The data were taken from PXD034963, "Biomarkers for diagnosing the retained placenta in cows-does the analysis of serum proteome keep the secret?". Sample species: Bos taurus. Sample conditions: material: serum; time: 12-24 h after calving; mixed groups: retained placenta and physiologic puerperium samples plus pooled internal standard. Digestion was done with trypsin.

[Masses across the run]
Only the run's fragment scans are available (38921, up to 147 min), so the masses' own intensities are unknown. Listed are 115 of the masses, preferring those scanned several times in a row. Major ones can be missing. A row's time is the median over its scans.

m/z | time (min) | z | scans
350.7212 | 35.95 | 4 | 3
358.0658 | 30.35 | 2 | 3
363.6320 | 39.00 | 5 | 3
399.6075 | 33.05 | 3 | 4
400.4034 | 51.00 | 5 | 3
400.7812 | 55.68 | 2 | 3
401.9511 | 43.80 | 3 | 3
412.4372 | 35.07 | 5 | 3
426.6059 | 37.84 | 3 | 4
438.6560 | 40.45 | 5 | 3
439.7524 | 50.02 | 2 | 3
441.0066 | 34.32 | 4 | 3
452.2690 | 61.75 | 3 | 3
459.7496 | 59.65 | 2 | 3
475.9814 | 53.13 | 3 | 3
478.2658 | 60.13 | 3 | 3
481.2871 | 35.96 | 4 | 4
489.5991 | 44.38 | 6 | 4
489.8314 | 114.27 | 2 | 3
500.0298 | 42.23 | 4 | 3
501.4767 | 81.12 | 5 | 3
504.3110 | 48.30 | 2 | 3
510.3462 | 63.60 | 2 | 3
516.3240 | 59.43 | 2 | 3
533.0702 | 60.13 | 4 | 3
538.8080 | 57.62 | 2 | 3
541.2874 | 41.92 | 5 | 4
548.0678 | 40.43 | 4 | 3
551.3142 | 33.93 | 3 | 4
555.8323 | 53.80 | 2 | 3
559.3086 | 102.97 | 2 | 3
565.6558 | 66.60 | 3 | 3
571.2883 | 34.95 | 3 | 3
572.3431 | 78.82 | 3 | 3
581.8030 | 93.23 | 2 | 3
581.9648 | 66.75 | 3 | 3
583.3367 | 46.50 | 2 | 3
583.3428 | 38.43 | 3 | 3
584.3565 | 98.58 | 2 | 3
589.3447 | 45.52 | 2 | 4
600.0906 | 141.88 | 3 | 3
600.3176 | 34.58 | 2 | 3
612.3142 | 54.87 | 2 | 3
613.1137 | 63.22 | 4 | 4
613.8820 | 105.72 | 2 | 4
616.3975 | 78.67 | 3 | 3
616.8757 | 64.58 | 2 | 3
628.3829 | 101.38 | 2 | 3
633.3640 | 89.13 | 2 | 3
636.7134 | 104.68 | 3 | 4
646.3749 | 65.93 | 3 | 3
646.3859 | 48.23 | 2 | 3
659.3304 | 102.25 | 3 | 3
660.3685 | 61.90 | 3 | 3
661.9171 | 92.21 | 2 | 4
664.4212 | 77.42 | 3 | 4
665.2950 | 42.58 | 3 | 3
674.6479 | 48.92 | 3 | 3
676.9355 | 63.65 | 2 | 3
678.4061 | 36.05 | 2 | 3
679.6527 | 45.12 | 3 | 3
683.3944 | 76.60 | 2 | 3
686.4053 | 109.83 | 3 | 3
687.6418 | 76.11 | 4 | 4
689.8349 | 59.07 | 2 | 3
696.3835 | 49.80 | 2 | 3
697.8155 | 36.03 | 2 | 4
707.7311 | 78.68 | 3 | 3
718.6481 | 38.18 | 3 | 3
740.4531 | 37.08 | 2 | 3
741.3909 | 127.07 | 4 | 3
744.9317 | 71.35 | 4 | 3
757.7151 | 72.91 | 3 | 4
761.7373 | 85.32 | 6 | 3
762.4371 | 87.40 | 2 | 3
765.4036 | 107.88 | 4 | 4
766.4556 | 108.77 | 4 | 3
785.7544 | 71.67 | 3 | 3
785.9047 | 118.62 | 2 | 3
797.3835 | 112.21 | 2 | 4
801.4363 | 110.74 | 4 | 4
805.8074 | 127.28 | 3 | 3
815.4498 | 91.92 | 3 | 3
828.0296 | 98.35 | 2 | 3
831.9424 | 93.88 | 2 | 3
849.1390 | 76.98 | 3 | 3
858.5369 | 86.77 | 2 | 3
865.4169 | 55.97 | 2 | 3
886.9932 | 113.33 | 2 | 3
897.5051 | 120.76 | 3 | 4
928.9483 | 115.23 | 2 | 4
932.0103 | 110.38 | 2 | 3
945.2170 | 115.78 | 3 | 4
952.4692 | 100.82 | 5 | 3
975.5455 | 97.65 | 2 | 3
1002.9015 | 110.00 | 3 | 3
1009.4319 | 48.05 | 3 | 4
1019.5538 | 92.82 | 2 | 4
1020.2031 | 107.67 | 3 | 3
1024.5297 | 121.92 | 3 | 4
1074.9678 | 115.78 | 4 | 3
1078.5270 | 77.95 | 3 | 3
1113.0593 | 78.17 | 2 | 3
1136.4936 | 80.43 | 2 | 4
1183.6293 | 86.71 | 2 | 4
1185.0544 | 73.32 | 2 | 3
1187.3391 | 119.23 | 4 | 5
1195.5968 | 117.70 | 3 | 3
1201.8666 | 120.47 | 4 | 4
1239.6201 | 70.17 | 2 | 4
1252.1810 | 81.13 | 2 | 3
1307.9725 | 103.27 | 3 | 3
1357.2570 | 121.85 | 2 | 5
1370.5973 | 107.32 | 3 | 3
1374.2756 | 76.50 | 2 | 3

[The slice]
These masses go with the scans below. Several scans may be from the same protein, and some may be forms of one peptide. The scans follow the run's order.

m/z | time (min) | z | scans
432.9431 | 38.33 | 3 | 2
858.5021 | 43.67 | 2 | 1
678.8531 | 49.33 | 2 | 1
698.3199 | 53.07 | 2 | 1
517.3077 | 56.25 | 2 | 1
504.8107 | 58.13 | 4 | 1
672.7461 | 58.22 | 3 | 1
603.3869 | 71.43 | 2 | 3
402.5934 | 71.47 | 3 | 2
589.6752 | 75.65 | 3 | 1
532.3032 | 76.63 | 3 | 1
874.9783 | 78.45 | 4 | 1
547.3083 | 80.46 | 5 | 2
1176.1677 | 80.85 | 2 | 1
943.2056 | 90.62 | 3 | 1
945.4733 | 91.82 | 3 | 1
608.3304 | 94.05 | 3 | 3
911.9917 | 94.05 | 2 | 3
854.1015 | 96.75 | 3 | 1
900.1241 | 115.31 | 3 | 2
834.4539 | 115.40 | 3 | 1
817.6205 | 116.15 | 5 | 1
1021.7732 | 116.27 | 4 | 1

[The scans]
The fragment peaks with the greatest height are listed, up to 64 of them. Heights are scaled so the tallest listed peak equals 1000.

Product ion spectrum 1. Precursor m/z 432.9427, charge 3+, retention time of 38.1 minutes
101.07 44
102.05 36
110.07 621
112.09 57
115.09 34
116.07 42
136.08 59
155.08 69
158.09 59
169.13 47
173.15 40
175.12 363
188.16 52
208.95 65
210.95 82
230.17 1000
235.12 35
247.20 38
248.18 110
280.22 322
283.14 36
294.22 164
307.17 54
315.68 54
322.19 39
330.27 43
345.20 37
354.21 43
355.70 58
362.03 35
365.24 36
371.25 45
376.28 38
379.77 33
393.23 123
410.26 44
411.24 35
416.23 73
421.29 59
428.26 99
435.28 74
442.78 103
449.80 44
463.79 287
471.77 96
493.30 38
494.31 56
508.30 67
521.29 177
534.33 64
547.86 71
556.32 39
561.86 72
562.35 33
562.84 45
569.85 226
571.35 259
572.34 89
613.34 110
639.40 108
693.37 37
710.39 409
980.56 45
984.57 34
Marked peaks: [(175.12, "y1"), (428.26, "y4"), (556.32, "y5"), (613.34, "y6"), (710.39, "y7"), (355.70, "y7^2+"), (294.22, "b1^2+"), (435.28, "b4^2+"), (463.79, "b5^2+"), (561.86, "b7^2+"), (158.09, "y1-17"), (354.21, "y3-17"), (411.24, "y4-17"), (693.37, "y7-17"), (283.14, "internal PGQ"), (101.07, "imm(Q)"), (112.09, "imm(R-17)"), (230.17, "whole tag")]
Proposed peptides:
- (tmt)-K(tmt)PGQGPVR | 0.99
Protein: Ig-like domain-containing protein (A0AAA9SGJ8)

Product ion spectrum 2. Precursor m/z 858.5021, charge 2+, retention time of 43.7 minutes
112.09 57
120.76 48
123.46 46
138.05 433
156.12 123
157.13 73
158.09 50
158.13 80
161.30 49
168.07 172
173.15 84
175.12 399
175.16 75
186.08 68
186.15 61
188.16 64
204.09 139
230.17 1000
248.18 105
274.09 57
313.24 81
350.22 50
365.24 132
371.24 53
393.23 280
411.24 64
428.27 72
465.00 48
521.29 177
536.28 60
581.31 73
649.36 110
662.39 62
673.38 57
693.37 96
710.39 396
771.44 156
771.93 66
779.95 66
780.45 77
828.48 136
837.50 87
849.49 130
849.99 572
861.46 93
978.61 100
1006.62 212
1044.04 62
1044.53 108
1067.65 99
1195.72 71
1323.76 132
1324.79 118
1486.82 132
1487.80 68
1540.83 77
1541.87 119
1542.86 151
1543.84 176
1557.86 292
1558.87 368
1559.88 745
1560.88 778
Relative to scan 1, this peptide measures about 419.18 Da heavier. The peaks in common include that scan's y1, y4 and y7. Moved by the same mass, divided by the ion's charge: that scan's b5^2+ to 673.38 (b8^2+ here), b7^2+ to 771.44 (b10^2+ here).
Marked peaks: [(175.12, "y1"), (371.24, "y3"), (428.27, "y4"), (710.39, "y7"), (1067.65, "y8"), (1195.72, "y9"), (1323.76, "y10"), (662.39, "y10^2+"), (393.23, "b1"), (521.29, "b2"), (649.36, "b3"), (1006.62, "b4"), (673.38, "b8^2+"), (1541.87, "b10"), (771.44, "b10^2+"), (158.09, "y1-17"), (411.24, "y4-17"), (693.37, "y7-17"), (365.24, "a1"), (978.61, "a4"), (849.49, "precursor-18^2+"), (849.99, "precursor-17^2+"), (536.28, "internal PGQGPV"), (112.09, "imm(R-17)"), (230.17, "whole tag"), (1542.86, "b10 M+1")]
Proposed peptides:
- (tmt)-YQQK(tmt)PGQGPVR | 0.99
Protein: Ig-like domain-containing protein (A0AAA9SGJ8)

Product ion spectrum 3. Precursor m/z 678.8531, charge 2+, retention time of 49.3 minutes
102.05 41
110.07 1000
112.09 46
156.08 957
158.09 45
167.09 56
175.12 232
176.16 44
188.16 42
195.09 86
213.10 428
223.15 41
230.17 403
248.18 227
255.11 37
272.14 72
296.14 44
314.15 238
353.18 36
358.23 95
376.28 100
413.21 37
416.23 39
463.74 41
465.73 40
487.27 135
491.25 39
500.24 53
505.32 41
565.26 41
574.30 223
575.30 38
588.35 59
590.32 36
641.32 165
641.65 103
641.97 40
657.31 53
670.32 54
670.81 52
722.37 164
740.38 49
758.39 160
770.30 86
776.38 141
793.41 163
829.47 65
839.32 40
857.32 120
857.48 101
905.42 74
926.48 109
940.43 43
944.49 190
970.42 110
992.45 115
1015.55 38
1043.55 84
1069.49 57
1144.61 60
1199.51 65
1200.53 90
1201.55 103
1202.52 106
Marked peaks: [(156.08, "y1"), (213.10, "y2"), (314.15, "y3"), (413.21, "y4"), (500.24, "y5"), (358.23, "b1"), (487.27, "b2"), (574.30, "b3"), (758.39, "b5"), (944.49, "b7"), (1043.55, "b8"), (1144.61, "b9"), (195.09, "y2-18"), (296.14, "y3-18"), (740.38, "b5-18"), (926.48, "b7-18"), (102.05, "imm(E)"), (110.07, "imm(H)"), (230.17, "whole tag")]
Proposed peptides:
- (tmt)-QESPSVSVTGH | 0.99
Protein: Zinc-alpha-2-glycoprotein (AZGP1, Q3ZCH5)

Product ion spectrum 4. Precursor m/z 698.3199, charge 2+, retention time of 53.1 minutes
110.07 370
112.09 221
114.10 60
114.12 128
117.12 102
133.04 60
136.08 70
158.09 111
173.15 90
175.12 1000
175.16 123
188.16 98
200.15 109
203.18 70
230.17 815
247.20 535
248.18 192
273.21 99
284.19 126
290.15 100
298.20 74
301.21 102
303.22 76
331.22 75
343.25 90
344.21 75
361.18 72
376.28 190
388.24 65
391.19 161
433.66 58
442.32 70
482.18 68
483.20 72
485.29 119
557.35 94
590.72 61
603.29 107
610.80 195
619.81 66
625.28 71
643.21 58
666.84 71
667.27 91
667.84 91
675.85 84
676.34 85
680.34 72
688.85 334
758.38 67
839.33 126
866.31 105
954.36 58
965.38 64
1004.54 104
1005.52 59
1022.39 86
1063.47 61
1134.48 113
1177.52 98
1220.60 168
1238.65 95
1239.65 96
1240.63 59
Marked peaks: -
Proposed peptides: no reliable match

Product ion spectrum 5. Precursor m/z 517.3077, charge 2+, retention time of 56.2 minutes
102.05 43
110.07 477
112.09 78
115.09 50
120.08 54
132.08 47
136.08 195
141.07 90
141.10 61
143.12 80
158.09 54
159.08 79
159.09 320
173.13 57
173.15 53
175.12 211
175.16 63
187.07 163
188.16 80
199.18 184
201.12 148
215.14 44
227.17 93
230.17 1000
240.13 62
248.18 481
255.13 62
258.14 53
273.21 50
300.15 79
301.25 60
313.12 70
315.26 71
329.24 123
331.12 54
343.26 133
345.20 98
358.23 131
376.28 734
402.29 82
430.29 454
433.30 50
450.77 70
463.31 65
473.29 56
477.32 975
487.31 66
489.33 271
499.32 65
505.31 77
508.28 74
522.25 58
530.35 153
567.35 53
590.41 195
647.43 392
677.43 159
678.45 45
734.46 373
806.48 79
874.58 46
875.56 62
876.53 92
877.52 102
Marked peaks: [(376.28, "y1"), (477.32, "y2"), (590.41, "y3"), (647.43, "y4"), (734.46, "y5"), (187.07, "b2"), (300.15, "b3"), (159.08, "a2"), (240.13, "internal LSG-18"), (258.14, "internal LSG"), (230.17, "whole tag")]
Proposed peptides:
- ADLSGITK(tmt) | 0.99
Protein: Alpha-1-antiproteinase (SERPINA1, P34955)

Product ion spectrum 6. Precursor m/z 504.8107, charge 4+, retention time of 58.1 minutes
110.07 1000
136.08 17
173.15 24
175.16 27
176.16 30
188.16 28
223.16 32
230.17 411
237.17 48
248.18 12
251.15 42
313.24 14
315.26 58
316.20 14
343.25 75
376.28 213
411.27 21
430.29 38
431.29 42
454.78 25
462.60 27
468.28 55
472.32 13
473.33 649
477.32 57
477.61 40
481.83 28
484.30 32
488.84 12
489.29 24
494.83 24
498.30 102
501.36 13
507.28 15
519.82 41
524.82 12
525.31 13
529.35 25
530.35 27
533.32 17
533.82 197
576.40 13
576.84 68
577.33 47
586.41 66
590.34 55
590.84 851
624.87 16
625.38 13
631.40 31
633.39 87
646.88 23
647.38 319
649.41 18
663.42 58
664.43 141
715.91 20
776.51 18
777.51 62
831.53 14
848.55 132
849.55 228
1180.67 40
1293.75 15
Marked peaks: [(376.28, "y1"), (473.33, "y2"), (237.17, "y2^2+"), (586.41, "y3"), (411.27, "b3^2+"), (454.78, "b4^2+"), (498.30, "b5^2+"), (533.82, "b6^2+"), (1180.67, "b7"), (590.84, "b7^2+"), (1293.75, "b8"), (647.38, "b8^2+"), (715.91, "b9^2+"), (477.61, "b9^3+"), (624.87, "y10-18^2+"), (489.29, "b5-18^2+"), (524.82, "b6-18^2+"), (223.16, "internal LH-28"), (251.15, "internal LH"), (110.07, "imm(H)"), (136.08, "imm(Y)"), (230.17, "whole tag")]
Proposed peptides:
- (tmt)-K(tmt)YASSANLHLPK(tmt) | 0.99
Protein: Alpha-1-antiproteinase (SERPINA1, P34955)

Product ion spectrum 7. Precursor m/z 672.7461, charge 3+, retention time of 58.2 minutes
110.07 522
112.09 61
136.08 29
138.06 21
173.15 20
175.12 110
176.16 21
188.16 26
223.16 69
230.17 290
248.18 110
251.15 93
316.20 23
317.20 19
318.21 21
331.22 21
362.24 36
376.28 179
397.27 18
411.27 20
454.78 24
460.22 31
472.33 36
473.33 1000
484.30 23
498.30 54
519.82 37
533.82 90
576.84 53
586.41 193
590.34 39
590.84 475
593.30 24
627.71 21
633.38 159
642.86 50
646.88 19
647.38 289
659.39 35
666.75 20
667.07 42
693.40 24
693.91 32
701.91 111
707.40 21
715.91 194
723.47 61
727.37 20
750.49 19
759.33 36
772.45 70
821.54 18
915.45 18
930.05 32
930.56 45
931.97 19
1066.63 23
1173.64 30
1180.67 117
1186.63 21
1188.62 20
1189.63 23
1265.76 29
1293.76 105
The same neutral mass as scan 6, in a different charge state and at about the same time. Recurring here: that scan's b7, b7^2+, b8, b8^2+, b9^2+, y1, y2 and y3.
Marked peaks: [(376.28, "y1"), (473.33, "y2"), (586.41, "y3"), (723.47, "y4"), (362.24, "y4^2+"), (750.49, "b2"), (821.54, "b3"), (411.27, "b3^2+"), (454.78, "b4^2+"), (498.30, "b5^2+"), (1066.63, "b6"), (533.82, "b6^2+"), (1180.67, "b7"), (590.84, "b7^2+"), (1293.76, "b8"), (647.38, "b8^2+"), (715.91, "b9^2+"), (772.45, "b10^2+"), (707.40, "b9-17^2+"), (1265.76, "a8"), (666.75, "precursor-18^3+"), (667.07, "precursor-17^3+"), (223.16, "internal LH-28"), (251.15, "internal LH"), (110.07, "imm(H)"), (136.08, "imm(Y)"), (230.17, "whole tag")]
Proposed peptides:
- (tmt)-K(tmt)YASSANLHLPK(tmt) | 0.99
Protein: Alpha-1-antiproteinase (SERPINA1, P34955)

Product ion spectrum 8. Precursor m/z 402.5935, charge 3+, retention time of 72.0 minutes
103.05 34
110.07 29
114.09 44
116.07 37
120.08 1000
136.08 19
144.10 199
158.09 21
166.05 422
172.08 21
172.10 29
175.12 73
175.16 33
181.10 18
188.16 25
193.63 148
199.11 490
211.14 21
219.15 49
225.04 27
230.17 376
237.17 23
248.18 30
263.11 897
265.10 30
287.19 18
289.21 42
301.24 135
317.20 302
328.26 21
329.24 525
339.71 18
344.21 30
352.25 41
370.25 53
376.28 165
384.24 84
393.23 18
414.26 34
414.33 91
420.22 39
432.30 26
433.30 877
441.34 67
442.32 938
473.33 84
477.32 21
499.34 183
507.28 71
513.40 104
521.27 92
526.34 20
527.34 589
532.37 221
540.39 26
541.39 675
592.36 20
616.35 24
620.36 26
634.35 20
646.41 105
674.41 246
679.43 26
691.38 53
Marked peaks: [(376.28, "y1"), (433.30, "y2"), (532.37, "y3"), (679.43, "y4"), (317.20, "b1"), (414.26, "b2"), (527.34, "b3"), (674.41, "b4"), (289.21, "a1"), (499.34, "a3"), (646.41, "a4"), (120.08, "imm(F)"), (230.17, "whole tag")]
Proposed peptides:
- (tmt)-SPLFVGK(tmt) | 0.99
Protein: Alpha-1-antiproteinase (SERPINA1, P34955)

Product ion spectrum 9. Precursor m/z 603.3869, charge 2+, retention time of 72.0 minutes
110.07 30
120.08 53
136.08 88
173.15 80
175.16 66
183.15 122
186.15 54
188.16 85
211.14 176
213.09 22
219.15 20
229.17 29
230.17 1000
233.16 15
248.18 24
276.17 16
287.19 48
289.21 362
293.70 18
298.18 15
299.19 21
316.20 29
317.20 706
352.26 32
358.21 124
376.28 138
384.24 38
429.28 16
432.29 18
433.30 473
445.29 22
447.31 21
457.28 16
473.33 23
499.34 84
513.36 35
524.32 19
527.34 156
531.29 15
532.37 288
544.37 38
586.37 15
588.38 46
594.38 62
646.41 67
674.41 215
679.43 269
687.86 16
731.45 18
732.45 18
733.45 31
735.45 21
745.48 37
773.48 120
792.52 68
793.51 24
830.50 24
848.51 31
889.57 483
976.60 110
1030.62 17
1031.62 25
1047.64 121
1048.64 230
Same neutral mass as scan 8, at another charge and at about the same time. The peaks in common include that scan's b1, b3, b4, y1, y2, y3 and y4.
Marked peaks: [(376.28, "y1"), (433.30, "y2"), (532.37, "y3"), (679.43, "y4"), (792.52, "y5"), (889.57, "y6"), (445.29, "y6^2+"), (317.20, "b1"), (527.34, "b3"), (674.41, "b4"), (773.48, "b5"), (830.50, "b6"), (289.21, "a1"), (499.34, "a3"), (646.41, "a4"), (745.48, "a5"), (594.38, "precursor-18^2+"), (183.15, "internal PL-28"), (211.14, "internal PL"), (358.21, "internal PLF"), (457.28, "internal PLFV"), (120.08, "imm(F)"), (230.17, "whole tag")]
Proposed peptides:
- (tmt)-SPLFVGK(tmt) | 0.99
Protein: Alpha-1-antiproteinase (SERPINA1, P34955)

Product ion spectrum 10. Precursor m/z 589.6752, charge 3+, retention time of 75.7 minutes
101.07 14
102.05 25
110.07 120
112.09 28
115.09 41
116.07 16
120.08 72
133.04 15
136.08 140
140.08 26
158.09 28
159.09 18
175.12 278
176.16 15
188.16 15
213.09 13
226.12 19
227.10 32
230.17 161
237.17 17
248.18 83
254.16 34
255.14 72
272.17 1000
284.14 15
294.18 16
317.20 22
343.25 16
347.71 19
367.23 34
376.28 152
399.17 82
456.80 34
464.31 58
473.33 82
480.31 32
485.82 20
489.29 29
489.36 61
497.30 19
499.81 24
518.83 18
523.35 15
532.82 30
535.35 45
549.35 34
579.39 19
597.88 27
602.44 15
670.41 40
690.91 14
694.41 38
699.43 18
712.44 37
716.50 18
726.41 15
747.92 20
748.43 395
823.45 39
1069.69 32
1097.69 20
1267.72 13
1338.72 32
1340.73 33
Marked peaks: [(175.12, "y1"), (272.17, "y2"), (317.20, "b1"), (499.81, "b7^2+"), (1097.69, "b8"), (549.35, "b8^2+"), (597.88, "b9^2+"), (690.91, "b10^2+"), (748.43, "b11^2+"), (158.09, "y1-17"), (254.16, "y2-18"), (255.14, "y2-17"), (670.41, "b4-17"), (1069.69, "a8"), (213.09, "internal DP"), (284.14, "internal PW"), (399.17, "internal PWD"), (112.09, "imm(R-17)"), (159.09, "imm(W)"), (230.17, "whole tag")]
Proposed peptides:
- (tmt)-SLTRPLTVPWDPR | 0.99
Protein: Zinc-alpha-2-glycoprotein (AZGP1, Q3ZCH5)

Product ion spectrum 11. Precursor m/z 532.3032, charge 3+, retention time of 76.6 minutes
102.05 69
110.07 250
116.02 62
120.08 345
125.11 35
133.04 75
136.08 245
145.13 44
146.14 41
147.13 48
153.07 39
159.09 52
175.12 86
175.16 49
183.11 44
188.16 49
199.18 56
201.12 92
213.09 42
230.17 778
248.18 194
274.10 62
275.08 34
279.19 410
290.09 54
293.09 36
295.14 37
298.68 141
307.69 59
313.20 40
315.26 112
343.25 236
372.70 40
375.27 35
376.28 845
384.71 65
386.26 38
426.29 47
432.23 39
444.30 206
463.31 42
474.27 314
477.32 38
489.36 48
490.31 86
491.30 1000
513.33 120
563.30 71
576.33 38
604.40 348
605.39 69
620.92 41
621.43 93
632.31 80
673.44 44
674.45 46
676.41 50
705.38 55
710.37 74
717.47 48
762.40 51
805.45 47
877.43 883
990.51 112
Marked peaks: -
Proposed peptides: no confident match

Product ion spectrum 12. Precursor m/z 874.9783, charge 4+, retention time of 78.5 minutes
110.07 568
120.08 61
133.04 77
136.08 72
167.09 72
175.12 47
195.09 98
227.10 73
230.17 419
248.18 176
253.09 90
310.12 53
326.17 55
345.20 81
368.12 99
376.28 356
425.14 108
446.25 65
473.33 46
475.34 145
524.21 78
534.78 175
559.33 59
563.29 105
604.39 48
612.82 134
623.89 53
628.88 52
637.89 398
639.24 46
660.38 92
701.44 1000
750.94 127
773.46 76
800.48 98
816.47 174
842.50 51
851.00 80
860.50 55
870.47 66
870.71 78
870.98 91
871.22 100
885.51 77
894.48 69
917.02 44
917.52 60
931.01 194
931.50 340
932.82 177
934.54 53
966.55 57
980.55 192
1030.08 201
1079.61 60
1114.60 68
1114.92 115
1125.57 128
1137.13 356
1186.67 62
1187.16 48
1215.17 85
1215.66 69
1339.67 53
Marked peaks: [(376.28, "y1"), (475.34, "y2"), (604.39, "y3"), (701.44, "y4"), (816.47, "y5"), (931.50, "y6"), (534.78, "y7^2+"), (1125.57, "y8"), (563.29, "y8^2+"), (612.82, "y9^2+"), (1339.67, "y10"), (345.20, "b1"), (446.25, "b2"), (559.33, "b3"), (660.38, "b4"), (773.46, "b5"), (860.50, "b6"), (917.52, "b7"), (637.89, "b8^2+"), (750.94, "b10^2+"), (800.48, "b11^2+"), (851.00, "b12^2+"), (931.01, "b13^2+"), (980.55, "b14^2+"), (1030.08, "b15^2+"), (1079.61, "b16^2+"), (1137.13, "b17^2+"), (1215.17, "b19^2+"), (894.48, "b21^3+"), (932.82, "b22^3+"), (628.88, "b8-18^2+"), (870.47, "precursor-18^4+"), (870.71, "precursor-17^4+"), (167.09, "internal GH-28"), (195.09, "internal GH"), (227.10, "internal PE"), (253.09, "internal HD"), (310.12, "internal GHD"), (326.17, "internal PEV"), (368.12, "internal HDD"), (425.14, "internal GHDD"), (110.07, "imm(H)"), (133.04, "imm(C(cam))"), (230.17, "whole tag")]
Proposed peptides:
- (tmt)-DTLTISGK(tmt)PEVTC(cam)VVVDVGHDDPEVK(tmt) | 0.75
- none of these | 0.25

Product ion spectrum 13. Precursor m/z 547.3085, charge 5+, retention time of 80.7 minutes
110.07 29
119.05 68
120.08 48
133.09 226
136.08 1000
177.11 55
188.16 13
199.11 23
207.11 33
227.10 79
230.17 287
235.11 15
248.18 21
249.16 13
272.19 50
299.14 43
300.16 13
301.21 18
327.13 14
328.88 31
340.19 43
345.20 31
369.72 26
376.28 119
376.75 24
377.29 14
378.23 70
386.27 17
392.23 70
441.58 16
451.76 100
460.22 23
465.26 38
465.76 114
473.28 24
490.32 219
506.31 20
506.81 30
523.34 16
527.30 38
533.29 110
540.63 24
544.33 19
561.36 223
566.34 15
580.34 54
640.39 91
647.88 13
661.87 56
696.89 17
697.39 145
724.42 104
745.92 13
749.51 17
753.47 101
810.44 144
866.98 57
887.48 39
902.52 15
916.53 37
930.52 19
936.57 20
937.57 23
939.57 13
Marked peaks: -
Proposed peptides: no confident match

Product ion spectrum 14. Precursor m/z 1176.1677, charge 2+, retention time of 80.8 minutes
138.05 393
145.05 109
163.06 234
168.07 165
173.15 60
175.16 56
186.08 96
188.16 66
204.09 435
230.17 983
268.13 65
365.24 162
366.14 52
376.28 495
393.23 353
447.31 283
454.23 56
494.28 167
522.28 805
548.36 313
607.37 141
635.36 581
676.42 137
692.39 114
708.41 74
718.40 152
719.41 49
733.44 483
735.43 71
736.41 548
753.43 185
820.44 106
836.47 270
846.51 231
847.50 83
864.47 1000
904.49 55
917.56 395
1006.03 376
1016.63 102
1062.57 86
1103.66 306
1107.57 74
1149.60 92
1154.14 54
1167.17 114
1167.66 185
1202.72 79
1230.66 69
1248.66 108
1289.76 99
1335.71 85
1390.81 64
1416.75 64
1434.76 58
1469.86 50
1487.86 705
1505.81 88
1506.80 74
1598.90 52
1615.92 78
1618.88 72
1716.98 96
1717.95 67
Marked peaks: [(376.28, "y1"), (447.31, "y2"), (548.36, "y3"), (676.42, "y4"), (733.44, "y5"), (917.56, "y7"), (1016.63, "y8"), (1103.66, "y9"), (1202.72, "y10"), (1289.76, "y11"), (1390.81, "y12"), (1487.86, "y13"), (1615.92, "y14"), (1716.98, "y15"), (393.23, "b1"), (522.28, "b2"), (635.36, "b3"), (736.41, "b4"), (864.47, "b5"), (1062.57, "b7"), (1149.60, "b8"), (1248.66, "b9"), (1335.71, "b10"), (1434.76, "b11"), (1505.81, "b12"), (1618.88, "b13"), (1469.86, "y13-18"), (735.43, "y13-18^2+"), (1598.90, "y14-17"), (718.40, "b4-18"), (1230.66, "b9-18"), (1416.75, "b11-18"), (365.24, "a1"), (494.28, "a2"), (607.37, "a3"), (708.41, "a4"), (836.47, "a5"), (1167.17, "precursor-18^2+"), (1167.66, "precursor-17^2+"), (230.17, "whole tag")]
Proposed peptides:
- (tmt)-YELTQPTSVSVALGQTAK(tmt) | 0.99
Protein: Ig-like domain-containing protein (A0AAA9SGJ8)

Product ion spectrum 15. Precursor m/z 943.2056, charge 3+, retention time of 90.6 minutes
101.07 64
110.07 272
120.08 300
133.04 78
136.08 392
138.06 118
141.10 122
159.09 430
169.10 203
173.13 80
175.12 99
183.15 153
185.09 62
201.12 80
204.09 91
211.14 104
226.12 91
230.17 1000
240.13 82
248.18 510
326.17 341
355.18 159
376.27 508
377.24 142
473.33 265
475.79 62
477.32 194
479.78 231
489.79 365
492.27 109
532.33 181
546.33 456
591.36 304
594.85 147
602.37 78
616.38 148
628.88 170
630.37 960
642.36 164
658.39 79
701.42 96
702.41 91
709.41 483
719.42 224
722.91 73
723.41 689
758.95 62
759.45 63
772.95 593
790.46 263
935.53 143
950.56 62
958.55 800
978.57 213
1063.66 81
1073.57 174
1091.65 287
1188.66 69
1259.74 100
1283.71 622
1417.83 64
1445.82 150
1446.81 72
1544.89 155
Marked peaks: [(376.27, "y1"), (477.32, "y2"), (591.36, "y3"), (719.42, "y4"), (790.46, "y5"), (958.55, "y7"), (479.78, "y7^2+"), (1073.57, "y8"), (1283.71, "y10"), (642.36, "y10^2+"), (377.24, "b1"), (492.27, "b2"), (978.57, "b4"), (489.79, "b4^2+"), (1091.65, "b5"), (546.33, "b5^2+"), (594.85, "b6^2+"), (1259.74, "b7"), (630.37, "b7^2+"), (1445.82, "b8"), (723.41, "b8^2+"), (1544.89, "b9"), (772.95, "b9^2+"), (935.53, "b12^2+"), (1063.66, "a5"), (1417.83, "a8"), (141.10, "internal PA-28"), (169.10, "internal PA"), (183.15, "internal IP-28"), (211.14, "internal IP"), (240.13, "internal PAA"), (326.17, "internal PLD"), (355.18, "internal PAW"), (101.07, "imm(Q)"), (120.08, "imm(F)"), (159.09, "imm(W)"), (230.17, "whole tag")]
Proposed peptides:
- (tmt)-FDK(tmt)EIPAWVPLDPAAQNTK(tmt) | 0.99
Protein: Zinc-alpha-2-glycoprotein (AZGP1, Q3ZCH5)

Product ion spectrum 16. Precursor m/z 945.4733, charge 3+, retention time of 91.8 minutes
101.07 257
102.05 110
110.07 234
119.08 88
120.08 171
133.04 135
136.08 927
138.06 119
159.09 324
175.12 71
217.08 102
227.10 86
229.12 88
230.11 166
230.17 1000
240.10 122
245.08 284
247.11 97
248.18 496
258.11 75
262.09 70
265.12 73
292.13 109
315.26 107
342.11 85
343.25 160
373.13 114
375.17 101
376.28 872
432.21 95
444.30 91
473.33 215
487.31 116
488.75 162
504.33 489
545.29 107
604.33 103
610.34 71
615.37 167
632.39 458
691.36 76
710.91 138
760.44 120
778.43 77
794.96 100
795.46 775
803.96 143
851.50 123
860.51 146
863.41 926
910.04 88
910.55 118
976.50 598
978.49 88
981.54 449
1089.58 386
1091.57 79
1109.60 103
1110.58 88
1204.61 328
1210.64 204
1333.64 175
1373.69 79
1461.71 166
Marked peaks: [(376.28, "y1"), (504.33, "y2"), (632.39, "y3"), (795.46, "y4"), (981.54, "y5"), (1109.60, "y6"), (1210.64, "y7"), (1373.69, "y8"), (343.25, "b1"), (444.30, "b2"), (604.33, "b3"), (691.36, "b4"), (863.41, "b6"), (976.50, "b7"), (1089.58, "b8"), (1204.61, "b9"), (1333.64, "b10"), (1461.71, "b11"), (487.31, "y2-17"), (615.37, "y3-17"), (778.43, "y4-17"), (315.26, "a1"), (217.08, "internal DE-28"), (229.12, "internal DL"), (230.11, "internal TQ"), (240.10, "internal EQ-18"), (245.08, "internal DE"), (247.11, "internal YT-18"), (258.11, "internal EQ"), (262.09, "internal TC(cam)"), (265.12, "internal YT"), (292.13, "internal QY"), (373.13, "internal DEQ"), (101.07, "imm(Q)"), (102.05, "imm(E)"), (133.04, "imm(C(cam))"), (136.08, "imm(Y)"), (159.09, "imm(W)"), (230.17, "whole tag")]
Proposed peptides:
- (tmt)-ITC(cam)SGDLLDEQYTQWYQQK(tmt) | 0.99
Protein: Ig-like domain-containing protein (A0AAA9SGJ8)

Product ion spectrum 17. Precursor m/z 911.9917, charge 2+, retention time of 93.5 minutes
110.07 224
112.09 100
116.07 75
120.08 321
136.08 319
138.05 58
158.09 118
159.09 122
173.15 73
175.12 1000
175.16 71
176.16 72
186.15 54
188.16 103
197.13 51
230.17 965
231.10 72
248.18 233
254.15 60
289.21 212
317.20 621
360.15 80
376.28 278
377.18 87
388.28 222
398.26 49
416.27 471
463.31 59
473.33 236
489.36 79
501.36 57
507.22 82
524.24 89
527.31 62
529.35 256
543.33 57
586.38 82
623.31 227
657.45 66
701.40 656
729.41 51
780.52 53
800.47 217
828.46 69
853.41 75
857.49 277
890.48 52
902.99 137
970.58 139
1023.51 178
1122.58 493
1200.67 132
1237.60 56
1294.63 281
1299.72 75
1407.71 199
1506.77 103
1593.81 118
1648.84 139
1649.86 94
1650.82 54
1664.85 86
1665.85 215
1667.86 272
Marked peaks: [(175.12, "y1"), (377.18, "y3"), (524.24, "y4"), (623.31, "y5"), (853.41, "y7"), (1023.51, "y9"), (1122.58, "y10"), (1237.60, "y11"), (1294.63, "y12"), (1407.71, "y13"), (1506.77, "y14"), (317.20, "b1"), (416.27, "b2"), (529.35, "b3"), (586.38, "b4"), (701.40, "b5"), (800.47, "b6"), (857.49, "b7"), (970.58, "b8"), (1200.67, "b10"), (158.09, "y1-17"), (360.15, "y3-17"), (507.22, "y4-17"), (398.26, "b2-18"), (289.21, "a1"), (388.28, "a2"), (501.36, "a3"), (902.99, "precursor-18^2+"), (231.10, "internal TE"), (112.09, "imm(R-17)"), (120.08, "imm(F)"), (230.17, "whole tag")]
Proposed peptides:
- (tmt)-SVLGDVGITEVFSDR | 0.99
Protein: Alpha-1-antiproteinase (SERPINA1, P34955)

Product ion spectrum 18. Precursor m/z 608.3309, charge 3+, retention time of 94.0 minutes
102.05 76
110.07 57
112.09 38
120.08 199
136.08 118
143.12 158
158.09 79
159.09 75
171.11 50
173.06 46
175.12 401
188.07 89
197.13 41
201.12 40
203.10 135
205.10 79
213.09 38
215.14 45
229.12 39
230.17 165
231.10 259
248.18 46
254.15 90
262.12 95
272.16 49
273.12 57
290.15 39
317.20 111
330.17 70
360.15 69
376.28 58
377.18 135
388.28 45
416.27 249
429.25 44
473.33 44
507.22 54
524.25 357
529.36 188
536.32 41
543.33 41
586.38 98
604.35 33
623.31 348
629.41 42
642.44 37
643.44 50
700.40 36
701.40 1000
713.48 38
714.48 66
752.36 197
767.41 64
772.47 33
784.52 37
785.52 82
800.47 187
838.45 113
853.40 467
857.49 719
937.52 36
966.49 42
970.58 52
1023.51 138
The same neutral mass as scan 17, in a different charge state. The peaks in common include that scan's b7, b8, y1, y3, y4, y5, y7 and y9.
Marked peaks: [(175.12, "y1"), (290.15, "y2"), (377.18, "y3"), (524.25, "y4"), (623.31, "y5"), (752.36, "y6"), (853.40, "y7"), (966.49, "y8"), (1023.51, "y9"), (317.20, "b1"), (416.27, "b2"), (529.36, "b3"), (586.38, "b4"), (701.40, "b5"), (800.47, "b6"), (857.49, "b7"), (970.58, "b8"), (158.09, "y1-17"), (273.12, "y2-17"), (360.15, "y3-17"), (507.22, "y4-17"), (388.28, "a2"), (772.47, "a6"), (143.12, "internal LG-28"), (171.11, "internal LG"), (173.06, "internal GD"), (197.13, "internal IT-18"), (201.12, "internal EV-28"), (203.10, "internal TE-28"), (213.09, "internal TE-18"), (215.14, "internal IT"), (229.12, "internal EV"), (231.10, "internal TE"), (254.15, "internal GIT-18"), (272.16, "internal GIT"), (330.17, "internal TEV"), (102.05, "imm(E)"), (112.09, "imm(R-17)"), (120.08, "imm(F)"), (230.17, "whole tag")]
Proposed peptides:
- (tmt)-SVLGDVGITEVFSDR | 0.99
Protein: Alpha-1-antiproteinase (SERPINA1, P34955)

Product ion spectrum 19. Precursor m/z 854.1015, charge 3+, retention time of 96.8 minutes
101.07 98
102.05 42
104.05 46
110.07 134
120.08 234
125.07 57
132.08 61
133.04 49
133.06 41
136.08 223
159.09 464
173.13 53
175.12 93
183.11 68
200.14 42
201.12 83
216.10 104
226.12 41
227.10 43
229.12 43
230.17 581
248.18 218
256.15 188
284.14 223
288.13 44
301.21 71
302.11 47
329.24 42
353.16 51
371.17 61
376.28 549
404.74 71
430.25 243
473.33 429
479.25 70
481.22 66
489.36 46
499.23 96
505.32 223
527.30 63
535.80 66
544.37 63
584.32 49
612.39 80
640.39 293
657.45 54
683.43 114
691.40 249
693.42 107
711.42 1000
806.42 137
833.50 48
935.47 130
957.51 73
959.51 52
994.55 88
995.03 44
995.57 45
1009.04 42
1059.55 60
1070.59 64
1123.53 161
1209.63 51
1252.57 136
Marked peaks: [(376.28, "y1"), (505.32, "y2"), (691.40, "y3"), (806.42, "y4"), (935.47, "y5"), (1123.53, "y7"), (1252.57, "y8"), (301.21, "b1"), (430.25, "b2"), (527.30, "b3"), (640.39, "b4"), (711.42, "b5"), (994.55, "b7"), (612.39, "a4"), (683.43, "a5"), (201.12, "internal VE-28"), (216.10, "internal SQ"), (227.10, "internal EP"), (229.12, "internal VE"), (256.15, "internal PW-28"), (284.14, "internal PW"), (302.11, "internal DW"), (353.16, "internal PWS-18"), (371.17, "internal PWS"), (499.23, "internal PWSQ"), (101.07, "imm(Q)"), (102.05, "imm(E)"), (104.05, "imm(M)"), (159.09, "imm(W)"), (230.17, "whole tag")]
Proposed peptides:
- (tmt)-AEPLAPWSQVEGMEDWEK(tmt) | 0.99
Protein: Zinc-alpha-2-glycoprotein (AZGP1, Q3ZCH5)

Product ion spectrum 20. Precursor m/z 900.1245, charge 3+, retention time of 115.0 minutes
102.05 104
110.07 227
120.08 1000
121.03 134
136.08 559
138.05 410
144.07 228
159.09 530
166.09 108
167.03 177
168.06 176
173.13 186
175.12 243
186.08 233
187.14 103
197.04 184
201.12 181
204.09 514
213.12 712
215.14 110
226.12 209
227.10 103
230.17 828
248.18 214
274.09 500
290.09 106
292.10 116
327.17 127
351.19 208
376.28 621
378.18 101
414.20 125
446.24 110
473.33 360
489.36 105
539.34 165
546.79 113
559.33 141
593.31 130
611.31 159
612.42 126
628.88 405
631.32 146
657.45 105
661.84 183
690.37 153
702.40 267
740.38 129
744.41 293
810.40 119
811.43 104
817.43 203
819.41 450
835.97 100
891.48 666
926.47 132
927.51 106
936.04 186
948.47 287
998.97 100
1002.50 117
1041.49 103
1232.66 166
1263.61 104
Marked peaks: [(376.28, "y1"), (539.34, "y2"), (702.40, "y3"), (817.43, "y4"), (948.47, "y5"), (1263.61, "y8"), (351.19, "b4^2+"), (546.79, "b7^2+"), (611.31, "b8^2+"), (661.84, "b9^2+"), (819.41, "b12^2+"), (998.97, "b15^2+"), (810.40, "b12-18^2+"), (102.05, "imm(E)"), (120.08, "imm(F)"), (136.08, "imm(Y)"), (230.17, "whole tag")]
Proposed peptides:
- (tmt)-AREDIFMETLSDIMDYYK(tmt) | 0.99
Protein: Zinc-alpha-2-glycoprotein (AZGP1, Q3ZCH5)

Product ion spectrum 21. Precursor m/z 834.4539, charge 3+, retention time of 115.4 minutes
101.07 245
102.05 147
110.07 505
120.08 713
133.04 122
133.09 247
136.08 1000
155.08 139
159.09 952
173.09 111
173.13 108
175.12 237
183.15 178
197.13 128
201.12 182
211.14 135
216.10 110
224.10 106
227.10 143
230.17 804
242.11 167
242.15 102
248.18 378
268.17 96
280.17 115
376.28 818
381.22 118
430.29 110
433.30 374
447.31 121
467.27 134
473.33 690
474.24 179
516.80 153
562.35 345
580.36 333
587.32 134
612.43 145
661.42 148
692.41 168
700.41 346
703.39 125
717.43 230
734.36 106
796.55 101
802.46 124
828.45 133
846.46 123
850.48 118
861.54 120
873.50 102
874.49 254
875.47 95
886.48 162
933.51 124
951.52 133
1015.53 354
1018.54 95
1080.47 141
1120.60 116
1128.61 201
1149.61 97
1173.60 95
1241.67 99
Marked peaks: [(376.28, "y1"), (433.30, "y2"), (580.36, "y3"), (717.43, "y4"), (846.46, "y5"), (1173.60, "y8"), (474.24, "b2"), (587.32, "b3"), (700.41, "b4"), (886.48, "b5"), (1015.53, "b6"), (1128.61, "b7"), (562.35, "y3-18"), (828.45, "precursor-18^3+"), (101.07, "imm(Q)"), (102.05, "imm(E)"), (110.07, "imm(H)"), (120.08, "imm(F)"), (159.09, "imm(W)"), (230.17, "whole tag")]
Proposed peptides:
- (tmt)-EDLIWELLSQAQEHFGK(tmt) | 0.99
Protein: Inhibitor of carbonic anhydrase (INHCA, A0A3Q1MUV9)

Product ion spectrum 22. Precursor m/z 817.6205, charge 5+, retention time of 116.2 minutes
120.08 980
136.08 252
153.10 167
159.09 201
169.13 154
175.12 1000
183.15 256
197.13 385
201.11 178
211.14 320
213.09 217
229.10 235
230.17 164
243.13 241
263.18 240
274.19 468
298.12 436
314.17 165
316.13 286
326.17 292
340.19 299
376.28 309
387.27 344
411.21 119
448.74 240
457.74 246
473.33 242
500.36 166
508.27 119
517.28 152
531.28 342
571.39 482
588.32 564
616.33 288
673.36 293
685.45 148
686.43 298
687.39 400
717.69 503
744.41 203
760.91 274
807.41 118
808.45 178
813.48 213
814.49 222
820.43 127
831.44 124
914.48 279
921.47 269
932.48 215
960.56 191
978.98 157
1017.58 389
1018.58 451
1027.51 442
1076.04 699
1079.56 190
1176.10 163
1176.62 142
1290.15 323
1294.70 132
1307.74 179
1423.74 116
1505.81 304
Marked peaks: [(175.12, "y1"), (340.19, "y5^2+"), (807.41, "y12^2+"), (921.47, "y14^2+"), (978.98, "y15^2+"), (1027.51, "y16^2+"), (1076.04, "y17^2+"), (717.69, "y17^3+"), (1176.10, "y19^2+"), (1290.15, "y21^2+"), (517.28, "b3"), (588.32, "b4"), (687.39, "b5"), (744.41, "b6"), (831.44, "b7"), (932.48, "b8"), (1079.56, "b9"), (1505.81, "b13"), (411.21, "y6-18^2+"), (914.48, "b8-18"), (183.15, "internal IP-28"), (201.11, "internal PM-28"), (211.14, "internal IP"), (213.09, "internal PD"), (229.10, "internal PM"), (243.13, "internal LE"), (298.12, "internal PMS-18"), (314.17, "internal LEA"), (316.13, "internal PMS"), (120.08, "imm(F)"), (136.08, "imm(Y)"), (230.17, "whole tag")]
Proposed peptides:
- (tmt)-GTEAVGSTFLEAIPMSLPPDVEFNRPFLC(cam)ILYDR | 0.90
Protein: Alpha-1-antiproteinase (SERPINA1, P34955)

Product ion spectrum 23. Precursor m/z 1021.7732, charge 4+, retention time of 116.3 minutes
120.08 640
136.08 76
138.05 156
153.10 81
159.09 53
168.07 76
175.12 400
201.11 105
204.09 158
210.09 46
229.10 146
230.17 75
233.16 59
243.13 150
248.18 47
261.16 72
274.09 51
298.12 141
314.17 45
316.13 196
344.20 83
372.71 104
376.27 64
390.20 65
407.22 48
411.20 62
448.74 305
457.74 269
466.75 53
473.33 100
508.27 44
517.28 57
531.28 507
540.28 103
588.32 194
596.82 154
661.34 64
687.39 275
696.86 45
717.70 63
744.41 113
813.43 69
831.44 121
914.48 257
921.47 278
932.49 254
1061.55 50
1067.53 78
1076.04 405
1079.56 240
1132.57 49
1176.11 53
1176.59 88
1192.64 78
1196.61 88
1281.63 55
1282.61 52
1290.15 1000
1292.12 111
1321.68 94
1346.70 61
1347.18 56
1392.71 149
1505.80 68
The same neutral mass as scan 22, at another charge and at about the same time. Shared peaks include scan 22's b8, b9, b13, y1, y14^2+, y17^2+, y17^3+ and y21^2+.
Marked peaks: [(175.12, "y1"), (1196.61, "y9"), (921.47, "y14^2+"), (1076.04, "y17^2+"), (717.70, "y17^3+"), (1132.57, "y18^2+"), (1290.15, "y21^2+"), (1346.70, "y22^2+"), (517.28, "b3"), (588.32, "b4"), (687.39, "b5"), (744.41, "b6"), (831.44, "b7"), (932.49, "b8"), (1079.56, "b9"), (1192.64, "b10"), (1321.68, "b11"), (1392.71, "b12"), (1505.80, "b13"), (411.20, "y6-18^2+"), (1067.53, "y17-17^2+"), (1281.63, "y21-17^2+"), (813.43, "b7-18"), (914.48, "b8-18"), (1061.55, "b9-18"), (201.11, "internal PM-28"), (229.10, "internal PM"), (233.16, "internal FL-28"), (243.13, "internal LE"), (261.16, "internal FL"), (298.12, "internal PMS-18"), (314.17, "internal LEA"), (316.13, "internal PMS"), (390.20, "internal FLE"), (120.08, "imm(F)"), (136.08, "imm(Y)"), (230.17, "whole tag")]
Proposed peptides:
- (tmt)-GTEAVGSTFLEAIPMSLPPDVEFNRPFLC(cam)ILYDR | 0.99
Protein: Alpha-1-antiproteinase (SERPINA1, P34955)

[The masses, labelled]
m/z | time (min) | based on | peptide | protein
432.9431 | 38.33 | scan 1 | (tmt)-K(tmt)PGQGPVR | Ig-like domain-containing protein (A0AAA9SGJ8)
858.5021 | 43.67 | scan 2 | (tmt)-YQQK(tmt)PGQGPVR | Ig-like domain-containing protein (A0AAA9SGJ8)
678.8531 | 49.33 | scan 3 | (tmt)-QESPSVSVTGH | AZGP1
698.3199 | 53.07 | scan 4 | unknown | -
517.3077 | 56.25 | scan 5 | ADLSGITK(tmt) | SERPINA1
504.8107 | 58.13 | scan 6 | (tmt)-K(tmt)YASSANLHLPK(tmt) | SERPINA1
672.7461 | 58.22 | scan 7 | (tmt)-K(tmt)YASSANLHLPK(tmt) | SERPINA1
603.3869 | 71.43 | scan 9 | (tmt)-SPLFVGK(tmt) | SERPINA1
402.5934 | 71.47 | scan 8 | (tmt)-SPLFVGK(tmt) | SERPINA1
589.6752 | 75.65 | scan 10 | (tmt)-SLTRPLTVPWDPR | AZGP1
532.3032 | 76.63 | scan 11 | unknown | -
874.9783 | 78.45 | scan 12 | (tmt)-DTLTISGK(tmt)PEVTC(cam)VVVDVGHDDPEVK(tmt) (uncertain) | -
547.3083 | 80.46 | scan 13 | unknown | -
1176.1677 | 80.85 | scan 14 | (tmt)-YELTQPTSVSVALGQTAK(tmt) | Ig-like domain-containing protein (A0AAA9SGJ8)
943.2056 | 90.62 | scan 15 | (tmt)-FDK(tmt)EIPAWVPLDPAAQNTK(tmt) | AZGP1
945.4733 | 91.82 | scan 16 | (tmt)-ITC(cam)SGDLLDEQYTQWYQQK(tmt) | Ig-like domain-containing protein (A0AAA9SGJ8)
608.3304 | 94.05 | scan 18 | (tmt)-SVLGDVGITEVFSDR | SERPINA1
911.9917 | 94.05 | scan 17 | (tmt)-SVLGDVGITEVFSDR | SERPINA1
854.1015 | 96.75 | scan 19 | (tmt)-AEPLAPWSQVEGMEDWEK(tmt) | AZGP1
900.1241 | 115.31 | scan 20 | (tmt)-AREDIFMETLSDIMDYYK(tmt) | AZGP1
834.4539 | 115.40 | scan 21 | (tmt)-EDLIWELLSQAQEHFGK(tmt) | INHCA
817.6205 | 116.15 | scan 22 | (tmt)-GTEAVGSTFLEAIPMSLPPDVEFNRPFLC(cam)ILYDR | SERPINA1
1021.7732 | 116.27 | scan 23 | (tmt)-GTEAVGSTFLEAIPMSLPPDVEFNRPFLC(cam)ILYDR | SERPINA1

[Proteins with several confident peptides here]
- Scans 1, 2, 14 and 16: 4 peptides of Ig-like domain-containing protein (A0AAA9SGJ8). These scans cover residues 2-45 of its 103 residues.
- Scans 3, 10, 15, 19 and 20: 5 peptides of Zinc-alpha-2-glycoprotein (AZGP1, Q3ZCH5). These scans cover residues 65-82, 89-106, 144-162, 201-211 and 283-295 of its 299 residues.
- Scans 5, 6, 7, 8, 9, 17, 18, 22 and 23: 5 peptides of Alpha-1-antiproteinase (SERPINA1, P34955). These scans cover residues 301-312, 323-345, 366-399 and 403-409 of its 416 residues.